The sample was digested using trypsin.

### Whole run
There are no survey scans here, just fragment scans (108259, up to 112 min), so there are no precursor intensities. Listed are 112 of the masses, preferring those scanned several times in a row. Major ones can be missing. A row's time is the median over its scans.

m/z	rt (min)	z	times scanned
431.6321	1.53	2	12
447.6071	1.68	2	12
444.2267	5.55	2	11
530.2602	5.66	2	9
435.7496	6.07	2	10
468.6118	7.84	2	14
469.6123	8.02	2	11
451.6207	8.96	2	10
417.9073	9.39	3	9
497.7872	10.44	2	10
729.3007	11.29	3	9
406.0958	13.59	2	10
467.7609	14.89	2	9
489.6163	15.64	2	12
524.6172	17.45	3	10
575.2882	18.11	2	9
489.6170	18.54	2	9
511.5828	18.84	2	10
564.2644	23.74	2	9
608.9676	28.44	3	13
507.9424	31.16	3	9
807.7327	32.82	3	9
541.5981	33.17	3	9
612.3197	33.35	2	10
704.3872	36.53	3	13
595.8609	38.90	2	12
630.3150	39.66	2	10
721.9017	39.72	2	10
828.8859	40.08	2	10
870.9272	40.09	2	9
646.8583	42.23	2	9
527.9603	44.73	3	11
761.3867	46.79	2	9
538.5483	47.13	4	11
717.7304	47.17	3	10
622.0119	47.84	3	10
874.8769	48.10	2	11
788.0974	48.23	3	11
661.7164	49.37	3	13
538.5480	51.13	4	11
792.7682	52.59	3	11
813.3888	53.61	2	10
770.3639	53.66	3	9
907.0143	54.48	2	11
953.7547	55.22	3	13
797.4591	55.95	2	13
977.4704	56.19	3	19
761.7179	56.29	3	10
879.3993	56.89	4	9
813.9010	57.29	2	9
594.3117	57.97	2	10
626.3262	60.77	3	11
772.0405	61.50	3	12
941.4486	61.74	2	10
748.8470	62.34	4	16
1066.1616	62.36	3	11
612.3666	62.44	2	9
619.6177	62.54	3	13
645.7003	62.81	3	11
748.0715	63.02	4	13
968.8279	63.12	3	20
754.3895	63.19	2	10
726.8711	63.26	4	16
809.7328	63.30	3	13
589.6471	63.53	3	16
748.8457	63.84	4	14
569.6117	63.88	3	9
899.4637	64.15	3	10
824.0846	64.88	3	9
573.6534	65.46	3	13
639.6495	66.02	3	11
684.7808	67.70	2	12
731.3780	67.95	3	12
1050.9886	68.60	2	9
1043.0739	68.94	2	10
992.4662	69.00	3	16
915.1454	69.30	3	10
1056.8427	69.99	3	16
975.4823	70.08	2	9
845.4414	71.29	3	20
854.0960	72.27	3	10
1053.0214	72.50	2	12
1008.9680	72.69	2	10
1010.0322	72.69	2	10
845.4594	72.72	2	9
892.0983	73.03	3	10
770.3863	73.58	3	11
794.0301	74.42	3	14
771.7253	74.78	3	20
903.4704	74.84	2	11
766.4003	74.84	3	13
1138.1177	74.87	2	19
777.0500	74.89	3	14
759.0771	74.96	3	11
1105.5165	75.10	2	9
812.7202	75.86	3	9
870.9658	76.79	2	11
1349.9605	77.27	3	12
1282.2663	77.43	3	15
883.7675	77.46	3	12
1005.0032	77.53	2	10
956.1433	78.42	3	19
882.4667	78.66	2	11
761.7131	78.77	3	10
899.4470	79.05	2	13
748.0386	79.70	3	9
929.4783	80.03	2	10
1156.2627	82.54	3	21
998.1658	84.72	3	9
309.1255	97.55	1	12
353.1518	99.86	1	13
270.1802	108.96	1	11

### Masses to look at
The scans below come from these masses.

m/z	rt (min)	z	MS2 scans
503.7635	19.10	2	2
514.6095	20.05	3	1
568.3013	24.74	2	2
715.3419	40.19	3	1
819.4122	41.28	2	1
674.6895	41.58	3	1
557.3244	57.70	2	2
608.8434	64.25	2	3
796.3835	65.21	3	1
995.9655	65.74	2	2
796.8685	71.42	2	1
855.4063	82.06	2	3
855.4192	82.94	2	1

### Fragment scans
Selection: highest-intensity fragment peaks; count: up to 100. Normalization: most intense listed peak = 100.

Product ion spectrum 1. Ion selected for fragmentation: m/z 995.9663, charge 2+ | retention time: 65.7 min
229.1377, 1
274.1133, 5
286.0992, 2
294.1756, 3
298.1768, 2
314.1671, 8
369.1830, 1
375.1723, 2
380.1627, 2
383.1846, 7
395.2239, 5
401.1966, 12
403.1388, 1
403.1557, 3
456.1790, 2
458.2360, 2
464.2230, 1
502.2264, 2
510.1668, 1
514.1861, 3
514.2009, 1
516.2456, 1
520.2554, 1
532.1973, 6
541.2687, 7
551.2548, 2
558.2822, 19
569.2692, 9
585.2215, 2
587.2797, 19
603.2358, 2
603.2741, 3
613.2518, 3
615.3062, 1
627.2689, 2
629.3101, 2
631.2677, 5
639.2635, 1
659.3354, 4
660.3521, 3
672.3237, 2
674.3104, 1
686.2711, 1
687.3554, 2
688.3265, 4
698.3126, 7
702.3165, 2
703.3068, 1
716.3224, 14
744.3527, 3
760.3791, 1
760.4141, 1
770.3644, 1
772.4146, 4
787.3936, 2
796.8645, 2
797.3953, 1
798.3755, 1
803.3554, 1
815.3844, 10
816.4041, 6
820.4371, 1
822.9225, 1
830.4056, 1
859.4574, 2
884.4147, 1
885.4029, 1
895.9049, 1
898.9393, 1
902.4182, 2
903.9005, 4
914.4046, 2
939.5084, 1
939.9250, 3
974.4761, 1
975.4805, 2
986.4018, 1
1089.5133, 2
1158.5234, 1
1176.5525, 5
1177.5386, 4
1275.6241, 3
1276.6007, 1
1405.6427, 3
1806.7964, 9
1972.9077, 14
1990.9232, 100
Assignments:
y2 +FK 294.1756
y3 +T 395.2239
y4 +Y 558.2822
y5 +T 659.3354
y6 +L 772.4146
y7 +S 859.4574
y8 +D 974.4761
y9 +D 1089.5133
y10 +S 1176.5525
y11 +V 1275.6241
y15 1806.7964
y15 2+ 903.9005
b3 +LAE 314.1671
b4 +S 401.1966
b5 +W 587.2797
b6 +E 716.3224
b7 +V 815.3844
b8 +S 902.4182
y4-NH3 541.2687
y10-H2O 1158.5234
y11-H2O 2+ 629.3101
b4-H2O 383.1846
b5-H2O 569.2692
b6-H2O 698.3126
b7-H2O 797.3953
b8-H2O 884.4147
a6 688.3265
a7 787.3936
precursor 1990.9232
internal ESW 403.1557
internal SWEV 502.2264
internal ESWE 532.1973
Candidates:
1. LAESWEVSDDSLTYTFK, 99%

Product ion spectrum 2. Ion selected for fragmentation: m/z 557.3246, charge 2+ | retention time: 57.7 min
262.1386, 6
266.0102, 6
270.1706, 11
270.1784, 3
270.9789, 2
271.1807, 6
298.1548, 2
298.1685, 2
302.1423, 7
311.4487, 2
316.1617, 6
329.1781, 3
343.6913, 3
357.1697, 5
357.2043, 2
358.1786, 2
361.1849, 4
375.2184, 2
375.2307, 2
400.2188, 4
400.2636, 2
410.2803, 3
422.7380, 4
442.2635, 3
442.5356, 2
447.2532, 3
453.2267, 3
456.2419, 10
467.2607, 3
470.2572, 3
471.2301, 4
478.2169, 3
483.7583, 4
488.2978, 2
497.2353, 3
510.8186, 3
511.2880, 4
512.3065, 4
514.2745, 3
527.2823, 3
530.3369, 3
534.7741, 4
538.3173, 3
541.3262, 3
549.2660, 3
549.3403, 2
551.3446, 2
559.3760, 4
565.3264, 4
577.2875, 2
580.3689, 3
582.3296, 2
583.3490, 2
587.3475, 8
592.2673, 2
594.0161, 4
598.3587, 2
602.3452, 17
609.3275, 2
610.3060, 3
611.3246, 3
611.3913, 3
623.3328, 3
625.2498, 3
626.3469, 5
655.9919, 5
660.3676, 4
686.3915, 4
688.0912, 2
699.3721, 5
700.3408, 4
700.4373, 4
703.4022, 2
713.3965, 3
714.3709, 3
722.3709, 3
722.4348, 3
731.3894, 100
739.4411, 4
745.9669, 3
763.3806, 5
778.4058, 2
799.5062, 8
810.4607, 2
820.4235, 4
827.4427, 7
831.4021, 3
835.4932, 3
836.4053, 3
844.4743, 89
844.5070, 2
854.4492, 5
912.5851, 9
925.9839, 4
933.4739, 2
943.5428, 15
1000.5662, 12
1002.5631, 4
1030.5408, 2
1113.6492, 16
Assignments:
y2 +DK 262.1386
y3 +L 375.2184
y5 +NL 602.3452
y6 +E 731.3894
y7 +I 844.4743
y7 2+ 422.7380
y8 +V 943.5428
y9 +G 1000.5662
b3 +LGV 270.1784
b5 +IE 512.3065
b6 +N 626.3469
b7 +L 739.4411
y6-NH3 714.3709
y7-NH3 827.4427
b6-NH3 609.3275
b8-NH3 835.4932
precursor 1113.6492
internal VIEN 456.2419
internal IENL 470.2572
Candidates:
1. LGVIENLLDK, 99%

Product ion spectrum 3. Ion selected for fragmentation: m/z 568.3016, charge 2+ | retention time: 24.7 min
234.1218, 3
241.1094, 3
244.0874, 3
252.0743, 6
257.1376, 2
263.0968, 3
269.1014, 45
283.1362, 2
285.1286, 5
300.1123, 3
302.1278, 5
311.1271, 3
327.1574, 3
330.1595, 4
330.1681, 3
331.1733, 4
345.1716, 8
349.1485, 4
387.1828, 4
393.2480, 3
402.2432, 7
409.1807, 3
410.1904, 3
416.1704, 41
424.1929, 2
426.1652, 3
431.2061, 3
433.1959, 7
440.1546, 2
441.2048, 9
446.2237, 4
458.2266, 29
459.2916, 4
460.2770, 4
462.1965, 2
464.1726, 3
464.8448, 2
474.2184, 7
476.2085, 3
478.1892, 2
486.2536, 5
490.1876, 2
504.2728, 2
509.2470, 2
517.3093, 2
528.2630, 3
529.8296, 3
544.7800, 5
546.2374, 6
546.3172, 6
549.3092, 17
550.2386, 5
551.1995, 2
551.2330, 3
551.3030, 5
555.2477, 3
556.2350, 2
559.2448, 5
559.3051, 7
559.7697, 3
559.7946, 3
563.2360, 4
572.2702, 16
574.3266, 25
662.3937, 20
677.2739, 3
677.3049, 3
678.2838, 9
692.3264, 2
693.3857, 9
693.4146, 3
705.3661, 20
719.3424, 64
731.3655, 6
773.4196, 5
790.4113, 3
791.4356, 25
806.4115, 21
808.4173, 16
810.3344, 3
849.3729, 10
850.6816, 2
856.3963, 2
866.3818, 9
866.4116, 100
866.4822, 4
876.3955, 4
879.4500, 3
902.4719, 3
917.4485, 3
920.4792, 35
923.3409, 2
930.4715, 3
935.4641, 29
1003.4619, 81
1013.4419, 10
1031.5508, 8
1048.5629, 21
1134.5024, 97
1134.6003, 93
Assignments:
y3 +NLR 402.2432
y4 +F 549.3092
y5 +L 662.3937
y6 +E 791.4356
y7 +E 920.4792
y8 +K 1048.5629
b3 +SKE 345.1716
b4 +E 474.2184
y6-H2O 773.4196
y7-H2O 902.4719
y8-NH3 1031.5508
a4 446.2237
precursor-H2O 2+ 559.3051
precursor-NH3 2+ 559.7946
Candidates:
1. SKEELFNLR, 90%

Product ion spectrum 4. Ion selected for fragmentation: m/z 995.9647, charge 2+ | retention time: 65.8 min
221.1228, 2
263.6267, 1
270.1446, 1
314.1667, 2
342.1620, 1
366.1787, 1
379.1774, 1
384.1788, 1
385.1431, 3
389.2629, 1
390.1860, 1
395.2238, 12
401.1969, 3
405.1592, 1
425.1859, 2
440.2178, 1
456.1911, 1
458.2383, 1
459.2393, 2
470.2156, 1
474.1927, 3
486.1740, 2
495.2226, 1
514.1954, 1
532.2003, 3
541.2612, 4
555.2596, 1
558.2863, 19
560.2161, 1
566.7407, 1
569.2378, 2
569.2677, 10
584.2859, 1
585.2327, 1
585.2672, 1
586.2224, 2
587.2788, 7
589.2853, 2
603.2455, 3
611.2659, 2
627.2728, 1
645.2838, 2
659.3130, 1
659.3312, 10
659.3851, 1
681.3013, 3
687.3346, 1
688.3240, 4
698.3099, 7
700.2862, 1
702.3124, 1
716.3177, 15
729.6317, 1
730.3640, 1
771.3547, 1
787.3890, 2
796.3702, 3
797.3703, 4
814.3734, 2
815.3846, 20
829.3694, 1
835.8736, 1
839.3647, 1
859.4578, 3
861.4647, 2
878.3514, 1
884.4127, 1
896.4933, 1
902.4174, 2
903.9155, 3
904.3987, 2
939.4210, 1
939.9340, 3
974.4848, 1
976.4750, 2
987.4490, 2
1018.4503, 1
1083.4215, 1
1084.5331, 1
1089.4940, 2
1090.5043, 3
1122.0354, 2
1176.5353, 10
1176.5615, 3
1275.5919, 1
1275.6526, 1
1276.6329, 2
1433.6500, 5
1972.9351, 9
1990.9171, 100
Same precursor as scan 1 and at about the same time. Recurring here: that scan's y3, y4, y5, y7, y8, y9, y10 and y15 2+.
Assignments:
y3 +TFK 395.2238
y4 +Y 558.2863
y5 +T 659.3312
y7 +SL 859.4578
y8 +D 974.4848
y9 +D 1089.4940
y10 +S 1176.5353
y11 +V 1275.5919
y14 2+ +SWE 839.3647
y15 2+ +E 903.9155
y16 2+ +A 939.4210
b3 +LAE 314.1667
b4 +S 401.1969
b5 +W 587.2788
b6 +E 716.3177
b7 +V 815.3846
b8 +S 902.4174
b13 1433.6500
y4-NH3 541.2612
b5-H2O 569.2677
b6-H2O 698.3099
b7-H2O 797.3703
b8-H2O 884.4127
a6 688.3240
a7 787.3890
precursor-NH3 2+ 987.4490
precursor 1990.9171
internal AESW 474.1927
internal ESWE 532.2003
Candidates:
1. LAESWEVSDDSLTYTFK, 99%

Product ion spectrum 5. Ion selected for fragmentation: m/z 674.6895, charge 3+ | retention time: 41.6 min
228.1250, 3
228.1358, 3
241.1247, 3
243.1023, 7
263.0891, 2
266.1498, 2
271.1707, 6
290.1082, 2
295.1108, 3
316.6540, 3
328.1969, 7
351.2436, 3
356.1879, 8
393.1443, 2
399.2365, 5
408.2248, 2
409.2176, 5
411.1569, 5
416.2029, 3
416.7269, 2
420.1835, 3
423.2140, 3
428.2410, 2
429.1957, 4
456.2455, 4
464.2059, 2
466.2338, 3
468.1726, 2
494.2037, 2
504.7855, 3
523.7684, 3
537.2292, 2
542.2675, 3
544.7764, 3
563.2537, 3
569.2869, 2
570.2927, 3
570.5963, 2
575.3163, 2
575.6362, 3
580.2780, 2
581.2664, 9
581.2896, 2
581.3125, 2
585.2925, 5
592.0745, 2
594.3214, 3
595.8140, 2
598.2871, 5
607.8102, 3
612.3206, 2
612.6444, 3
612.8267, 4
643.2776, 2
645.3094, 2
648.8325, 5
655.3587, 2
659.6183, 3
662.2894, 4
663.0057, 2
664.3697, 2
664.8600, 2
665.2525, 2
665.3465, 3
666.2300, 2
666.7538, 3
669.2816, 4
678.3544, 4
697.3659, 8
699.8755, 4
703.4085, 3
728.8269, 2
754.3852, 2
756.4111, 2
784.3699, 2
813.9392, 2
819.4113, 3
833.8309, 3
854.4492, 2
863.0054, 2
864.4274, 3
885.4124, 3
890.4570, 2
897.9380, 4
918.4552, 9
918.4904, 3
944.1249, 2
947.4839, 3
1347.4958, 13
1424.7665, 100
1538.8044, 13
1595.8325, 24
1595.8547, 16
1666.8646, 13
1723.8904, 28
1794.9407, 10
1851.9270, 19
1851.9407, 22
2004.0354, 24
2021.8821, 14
Assignments:
y6 703.4085
y7 2+ +E 416.7269
y8 +D 947.4839
y9 2+ +V 523.7684
y12 2+ +PAL 664.3697
y13 +P 1424.7665
y14 +N 1538.8044
y15 +G 1595.8325
y16 +A 1666.8646
y17 +G 1723.8904
y18 +A 1794.9407
y19 +G 1851.9407
b3 +GIG 228.1358
b5 +AG 356.1879
b8 +AGN 598.2871
y12-H2O 2+ 655.3587
b6-H2O 409.2176
b7-H2O 466.2338
b8-H2O 580.2780
b8-NH3 581.2664
a5 328.1969
a8 570.2927
internal PPA 266.1498
Candidates:
1. GIGAGAGNPPALVDETADIRK, 99%

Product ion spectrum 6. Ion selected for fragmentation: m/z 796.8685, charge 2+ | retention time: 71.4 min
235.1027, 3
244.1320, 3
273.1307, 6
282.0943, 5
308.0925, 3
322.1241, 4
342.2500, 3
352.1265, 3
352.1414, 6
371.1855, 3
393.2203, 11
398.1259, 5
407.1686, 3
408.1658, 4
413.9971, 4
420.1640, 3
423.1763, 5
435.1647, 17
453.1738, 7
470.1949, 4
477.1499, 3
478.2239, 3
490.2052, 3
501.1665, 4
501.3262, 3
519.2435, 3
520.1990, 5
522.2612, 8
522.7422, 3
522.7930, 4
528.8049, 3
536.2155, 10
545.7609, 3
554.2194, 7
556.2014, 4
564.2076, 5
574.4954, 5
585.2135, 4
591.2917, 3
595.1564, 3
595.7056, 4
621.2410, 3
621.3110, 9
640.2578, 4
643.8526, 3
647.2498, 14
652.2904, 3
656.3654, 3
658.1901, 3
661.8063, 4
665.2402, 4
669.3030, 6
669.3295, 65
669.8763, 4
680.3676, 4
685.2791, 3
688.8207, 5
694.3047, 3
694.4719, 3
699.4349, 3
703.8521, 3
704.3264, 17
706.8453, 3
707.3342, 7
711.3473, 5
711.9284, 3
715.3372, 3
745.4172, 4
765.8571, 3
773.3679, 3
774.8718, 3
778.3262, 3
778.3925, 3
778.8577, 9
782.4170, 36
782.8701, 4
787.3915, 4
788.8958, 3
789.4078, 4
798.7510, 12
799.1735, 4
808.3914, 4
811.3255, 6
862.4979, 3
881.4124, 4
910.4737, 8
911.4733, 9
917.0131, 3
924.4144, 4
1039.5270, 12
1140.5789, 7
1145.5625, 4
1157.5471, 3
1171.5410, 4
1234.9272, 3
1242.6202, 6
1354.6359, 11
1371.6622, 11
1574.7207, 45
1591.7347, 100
Assignments:
y3 +AFR 393.2203
y4 +E 522.2612
y5 +F 669.3295
y6 +I 782.4170
y7 +Q 910.4737
y8 +E 1039.5270
y9 +T 1140.5789
y10 2+ +T 621.3110
y12 2+ +GM 715.3372
b3 +YGM 352.1265
b4 +T 453.1738
b5 +T 554.2194
b7 +EQ 811.3255
b8 +I 924.4144
y11-H2O 1354.6359
b4-H2O 435.1647
b5-H2O 536.2155
y7 isotope 911.4733
Candidates:
1. YGMTTEQIFEAFR, 99%

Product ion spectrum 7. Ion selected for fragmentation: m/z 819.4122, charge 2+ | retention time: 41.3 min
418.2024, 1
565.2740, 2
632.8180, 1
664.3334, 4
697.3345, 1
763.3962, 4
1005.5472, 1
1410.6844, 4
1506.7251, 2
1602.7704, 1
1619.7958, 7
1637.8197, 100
Assignments:
y3 +NER 418.2024
y4 +F 565.2740
y5 +V 664.3334
y6 +V 763.3962
y8 +NK 1005.5472
y11 +FEE 1410.6844
y11-NH3 2+ 697.3345
y12-NH3 1506.7251
precursor 1637.8197
Candidates:
1. NLFEENKVVFNER, 90%

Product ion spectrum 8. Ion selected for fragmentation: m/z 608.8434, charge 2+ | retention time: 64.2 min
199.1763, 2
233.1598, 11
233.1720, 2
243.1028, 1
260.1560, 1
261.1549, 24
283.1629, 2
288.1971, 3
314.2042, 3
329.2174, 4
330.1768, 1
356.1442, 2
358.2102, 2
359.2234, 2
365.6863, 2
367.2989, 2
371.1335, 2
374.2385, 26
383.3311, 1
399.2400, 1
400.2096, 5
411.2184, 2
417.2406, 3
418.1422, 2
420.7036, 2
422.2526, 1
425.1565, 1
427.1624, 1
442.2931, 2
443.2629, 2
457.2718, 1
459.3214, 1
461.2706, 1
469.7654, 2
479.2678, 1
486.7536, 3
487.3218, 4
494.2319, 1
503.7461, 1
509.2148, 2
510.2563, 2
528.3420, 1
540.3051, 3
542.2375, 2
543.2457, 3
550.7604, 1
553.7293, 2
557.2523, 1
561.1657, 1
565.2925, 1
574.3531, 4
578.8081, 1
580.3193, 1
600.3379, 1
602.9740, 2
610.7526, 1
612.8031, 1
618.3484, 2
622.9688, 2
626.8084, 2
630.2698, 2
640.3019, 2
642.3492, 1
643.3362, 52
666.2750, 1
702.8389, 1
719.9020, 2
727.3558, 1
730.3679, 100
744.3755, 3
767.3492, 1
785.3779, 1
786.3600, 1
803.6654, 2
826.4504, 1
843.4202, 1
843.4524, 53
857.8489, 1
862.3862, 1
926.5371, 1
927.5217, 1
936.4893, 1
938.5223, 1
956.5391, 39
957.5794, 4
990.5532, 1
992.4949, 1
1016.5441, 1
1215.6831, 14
Assignments:
y2 +LR 288.1971
y3 +E 417.2406
y5 +PE 643.3362
y6 +S 730.3679
y6 2+ 365.6863
y7 +I 843.4524
y8 +L 956.5391
b2 +FI 261.1549
b3 +L 374.2385
b4 +I 487.3218
b5 +S 574.3531
y3-H2O 399.2400
y3-NH3 400.2096
y8-H2O 938.5223
y8-H2O 2+ 469.7654
a2 233.1598
precursor-NH3 2+ 600.3379
internal LIS 314.2042
internal PEE 356.1442
Candidates:
1. FILISPEELR, 98%

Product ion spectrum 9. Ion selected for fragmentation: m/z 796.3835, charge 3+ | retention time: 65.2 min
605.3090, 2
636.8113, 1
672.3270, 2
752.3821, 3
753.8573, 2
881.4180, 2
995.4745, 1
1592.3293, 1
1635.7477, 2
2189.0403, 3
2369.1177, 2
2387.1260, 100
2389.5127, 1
Assignments:
y5 605.3090
y6 +F 752.3821
y7 +E 881.4180
y17 2+ 995.4745
y19 +AQ 2189.0403
b12 2+ 636.8113
b13 2+ +A 672.3270
b14 2+ +Y 753.8573
b15 +E 1635.7477
precursor 2387.1260
Candidates:
1. PTAQFDGLKANEAYEFPMMVK, 90%

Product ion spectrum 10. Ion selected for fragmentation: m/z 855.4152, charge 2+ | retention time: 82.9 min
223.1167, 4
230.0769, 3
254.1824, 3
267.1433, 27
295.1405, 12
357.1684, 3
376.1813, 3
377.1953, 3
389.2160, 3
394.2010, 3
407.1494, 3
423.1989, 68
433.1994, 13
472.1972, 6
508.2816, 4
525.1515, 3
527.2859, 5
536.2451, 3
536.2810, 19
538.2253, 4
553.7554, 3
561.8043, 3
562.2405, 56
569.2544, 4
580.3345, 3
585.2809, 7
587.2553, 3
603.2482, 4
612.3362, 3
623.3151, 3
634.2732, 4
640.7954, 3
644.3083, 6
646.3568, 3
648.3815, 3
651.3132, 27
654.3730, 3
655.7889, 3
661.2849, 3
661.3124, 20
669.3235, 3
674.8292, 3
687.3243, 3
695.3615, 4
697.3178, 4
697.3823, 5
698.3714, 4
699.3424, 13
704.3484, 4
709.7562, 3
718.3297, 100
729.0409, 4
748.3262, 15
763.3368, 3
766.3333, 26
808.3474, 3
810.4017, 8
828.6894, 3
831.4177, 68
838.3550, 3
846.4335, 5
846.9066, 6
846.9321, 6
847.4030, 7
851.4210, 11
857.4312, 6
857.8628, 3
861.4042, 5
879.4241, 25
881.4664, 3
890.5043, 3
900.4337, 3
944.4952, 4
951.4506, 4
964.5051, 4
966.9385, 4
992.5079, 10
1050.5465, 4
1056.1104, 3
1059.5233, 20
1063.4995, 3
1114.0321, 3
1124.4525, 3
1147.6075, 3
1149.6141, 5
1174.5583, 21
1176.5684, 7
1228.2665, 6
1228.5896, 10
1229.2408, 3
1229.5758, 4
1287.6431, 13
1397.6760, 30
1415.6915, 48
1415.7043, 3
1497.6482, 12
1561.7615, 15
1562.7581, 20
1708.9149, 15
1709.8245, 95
Assignments:
y3 +EER 433.1994
y4 +E 562.2405
y5 +V 661.3124
y6 +G 718.3297
y7 +L 831.4177
y8 +I 944.4952
y9 +D 1059.5233
y10 +D 1174.5583
y11 +L 1287.6431
y11 2+ 644.3083
y12 +Q 1415.7043
y13 +F 1562.7581
b2 +FF 295.1405
b3 +Q 423.1989
b4 +L 536.2810
b5 +D 651.3132
b6 +D 766.3333
b7 +I 879.4241
b8 +L 992.5079
y12-H2O 1397.6760
y12-H2O 2+ 699.3424
b5-NH3 634.2732
b6-H2O 748.3262
b7-H2O 861.4042
a2 267.1433
a5 623.3151
a7 851.4210
a8 964.5051
precursor-NH3 2+ 846.9066
precursor 1709.8245
internal FQL 389.2160
internal QLDD 472.1972
precursor-NH3 2+ isotope 847.4030
Candidates:
1. FFQLDDILGVEEER, 99%

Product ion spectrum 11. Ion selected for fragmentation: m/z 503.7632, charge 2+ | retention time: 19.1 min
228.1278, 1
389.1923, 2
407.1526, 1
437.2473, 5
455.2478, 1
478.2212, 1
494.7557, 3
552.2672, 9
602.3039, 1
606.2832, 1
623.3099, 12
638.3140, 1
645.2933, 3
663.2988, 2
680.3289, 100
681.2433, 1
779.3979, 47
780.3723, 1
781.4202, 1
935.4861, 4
Assignments:
y3 +YVR 437.2473
y4 +D 552.2672
y5 +A 623.3099
y6 +G 680.3289
y7 +V 779.3979
y9 +GV 935.4861
y5-NH3 606.2832
y6-NH3 663.2988
precursor-H2O 2+ 494.7557
internal GADY 407.1526
Candidates:
1. AGVVGADYVR, 99%

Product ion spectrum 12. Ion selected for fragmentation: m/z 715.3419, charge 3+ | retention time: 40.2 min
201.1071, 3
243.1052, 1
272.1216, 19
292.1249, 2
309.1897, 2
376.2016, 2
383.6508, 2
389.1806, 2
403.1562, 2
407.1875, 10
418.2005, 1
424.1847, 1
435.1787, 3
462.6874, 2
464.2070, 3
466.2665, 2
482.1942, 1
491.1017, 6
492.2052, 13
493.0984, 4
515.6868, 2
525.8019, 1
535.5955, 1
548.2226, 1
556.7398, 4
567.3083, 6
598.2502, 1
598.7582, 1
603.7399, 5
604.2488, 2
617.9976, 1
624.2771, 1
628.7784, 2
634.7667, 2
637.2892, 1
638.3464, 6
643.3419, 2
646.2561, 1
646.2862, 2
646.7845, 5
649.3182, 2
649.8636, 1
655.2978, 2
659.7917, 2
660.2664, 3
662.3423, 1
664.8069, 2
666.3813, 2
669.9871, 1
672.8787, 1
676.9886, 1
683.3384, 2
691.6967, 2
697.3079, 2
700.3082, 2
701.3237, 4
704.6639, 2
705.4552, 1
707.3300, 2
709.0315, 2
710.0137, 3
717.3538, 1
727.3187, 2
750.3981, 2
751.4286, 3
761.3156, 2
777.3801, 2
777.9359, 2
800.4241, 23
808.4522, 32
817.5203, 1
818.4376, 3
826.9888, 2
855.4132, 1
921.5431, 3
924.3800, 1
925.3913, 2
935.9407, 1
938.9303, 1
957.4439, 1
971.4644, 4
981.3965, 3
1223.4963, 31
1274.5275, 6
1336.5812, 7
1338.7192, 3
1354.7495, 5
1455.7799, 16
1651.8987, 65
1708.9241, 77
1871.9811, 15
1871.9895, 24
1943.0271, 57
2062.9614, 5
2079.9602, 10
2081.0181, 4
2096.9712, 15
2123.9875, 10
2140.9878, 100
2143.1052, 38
Assignments:
y4 466.2665
y5 +T 567.3083
y6 +A 638.3464
y7 +L 751.4286
y8 +G 808.4522
y9 +I 921.5431
b5 424.1847
b8 +YSS 761.3156
b9 +Y 924.3800
b9 2+ 462.6874
b10 +G 981.3965
b11 2+ +N 548.2226
b12 +Q 1223.4963
b13 +I 1336.5812
b14 2+ +G 697.3079
b10-H2O 2+ 482.1942
b12-NH3 2+ 603.7399
b13-H2O 2+ 659.7917
Candidates:
1. SAAHGYSSYGNQIGLATGYVK, 90%

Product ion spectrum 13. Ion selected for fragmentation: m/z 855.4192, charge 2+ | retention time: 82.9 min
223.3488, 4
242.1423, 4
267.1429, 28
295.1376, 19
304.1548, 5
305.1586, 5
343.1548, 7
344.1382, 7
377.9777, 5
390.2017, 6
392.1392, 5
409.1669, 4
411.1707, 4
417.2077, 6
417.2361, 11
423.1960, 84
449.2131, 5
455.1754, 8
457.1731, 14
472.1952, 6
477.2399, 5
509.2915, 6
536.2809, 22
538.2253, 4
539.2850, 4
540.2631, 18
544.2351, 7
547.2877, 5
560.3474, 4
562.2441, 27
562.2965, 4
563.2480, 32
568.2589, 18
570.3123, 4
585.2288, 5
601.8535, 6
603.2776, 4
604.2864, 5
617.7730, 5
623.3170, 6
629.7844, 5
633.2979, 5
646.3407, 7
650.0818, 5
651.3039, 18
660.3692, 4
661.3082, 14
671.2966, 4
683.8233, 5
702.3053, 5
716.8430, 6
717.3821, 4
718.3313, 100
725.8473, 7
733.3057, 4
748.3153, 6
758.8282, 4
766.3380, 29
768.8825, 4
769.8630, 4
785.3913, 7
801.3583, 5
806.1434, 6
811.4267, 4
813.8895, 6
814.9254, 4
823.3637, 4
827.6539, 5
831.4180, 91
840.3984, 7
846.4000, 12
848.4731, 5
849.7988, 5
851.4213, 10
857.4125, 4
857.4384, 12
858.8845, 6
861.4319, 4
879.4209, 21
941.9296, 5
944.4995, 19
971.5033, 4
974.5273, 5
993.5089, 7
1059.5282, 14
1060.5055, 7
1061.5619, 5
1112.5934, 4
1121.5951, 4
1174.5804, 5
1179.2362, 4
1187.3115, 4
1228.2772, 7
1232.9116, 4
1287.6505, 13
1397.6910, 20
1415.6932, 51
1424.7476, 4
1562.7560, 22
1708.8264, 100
Same precursor as scan 10 and at about the same time. Recurring here: scan 10's y5, y6, y7, y8, y9, y11, y12 and y13.
Assignments:
y2 +ER 304.1548
y4 +EE 562.2441
y5 +V 661.3082
y6 +G 718.3313
y7 +L 831.4180
y8 +I 944.4995
y9 +D 1059.5282
y11 +LD 1287.6505
y12 +Q 1415.6932
y13 +F 1562.7560
b2 +FF 295.1376
b3 +Q 423.1960
b4 +L 536.2809
b5 +D 651.3039
b6 +D 766.3380
b7 +I 879.4209
y4-H2O 544.2351
y12-H2O 1397.6910
b5-H2O 633.2979
b6-H2O 748.3153
a2 267.1429
a5 623.3170
a7 851.4213
precursor-H2O 2+ 846.4000
Candidates:
1. FFQLDDILGVEEER, 99%

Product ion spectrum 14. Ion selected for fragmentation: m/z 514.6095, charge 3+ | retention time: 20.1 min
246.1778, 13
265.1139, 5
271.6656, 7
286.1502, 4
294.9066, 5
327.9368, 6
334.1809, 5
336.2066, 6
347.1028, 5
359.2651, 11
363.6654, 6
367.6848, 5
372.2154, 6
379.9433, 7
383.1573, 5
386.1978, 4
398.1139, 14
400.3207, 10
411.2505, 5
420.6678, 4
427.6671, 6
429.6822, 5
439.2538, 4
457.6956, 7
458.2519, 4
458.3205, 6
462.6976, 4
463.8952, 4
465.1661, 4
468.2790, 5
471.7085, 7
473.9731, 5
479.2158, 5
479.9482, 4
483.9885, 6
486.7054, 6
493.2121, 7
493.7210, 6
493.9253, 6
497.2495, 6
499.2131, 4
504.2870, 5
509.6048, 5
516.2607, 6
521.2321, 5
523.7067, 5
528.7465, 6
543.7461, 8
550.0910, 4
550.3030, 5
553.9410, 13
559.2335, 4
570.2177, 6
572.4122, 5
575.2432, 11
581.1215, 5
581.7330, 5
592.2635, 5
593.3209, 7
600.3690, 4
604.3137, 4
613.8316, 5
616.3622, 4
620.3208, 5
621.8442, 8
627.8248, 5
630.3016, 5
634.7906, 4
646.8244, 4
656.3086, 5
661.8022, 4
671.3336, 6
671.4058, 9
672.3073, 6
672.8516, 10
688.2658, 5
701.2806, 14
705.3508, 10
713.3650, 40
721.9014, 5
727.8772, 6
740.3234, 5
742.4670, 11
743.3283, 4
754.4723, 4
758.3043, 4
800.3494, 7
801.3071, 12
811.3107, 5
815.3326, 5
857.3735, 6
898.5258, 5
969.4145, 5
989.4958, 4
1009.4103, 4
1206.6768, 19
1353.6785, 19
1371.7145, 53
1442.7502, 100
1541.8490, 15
Assignments:
y2 +VK 246.1778
y3 +L 359.2651
y11 2+ 621.8442
y12 +E 1371.7145
y13 +A 1442.7502
b5 2+ 286.1502
b7 +ND 800.3494
b8 +G 857.3735
y13-NH3 2+ 713.3650
Candidates:
1. VAERDNDGNLVLVK, 99%

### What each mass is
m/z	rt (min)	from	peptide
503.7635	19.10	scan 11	AGVVGADYVR
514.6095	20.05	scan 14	VAERDNDGNLVLVK
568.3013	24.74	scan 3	SKEELFNLR
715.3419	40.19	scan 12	SAAHGYSSYGNQIGLATGYVK
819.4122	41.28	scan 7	NLFEENKVVFNER
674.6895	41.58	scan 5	GIGAGAGNPPALVDETADIRK
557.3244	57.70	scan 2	LGVIENLLDK
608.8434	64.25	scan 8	FILISPEELR
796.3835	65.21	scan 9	PTAQFDGLKANEAYEFPMMVK
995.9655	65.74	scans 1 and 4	LAESWEVSDDSLTYTFK
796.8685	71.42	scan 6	YGMTTEQIFEAFR
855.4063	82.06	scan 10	FFQLDDILGVEEER
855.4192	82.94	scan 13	FFQLDDILGVEEER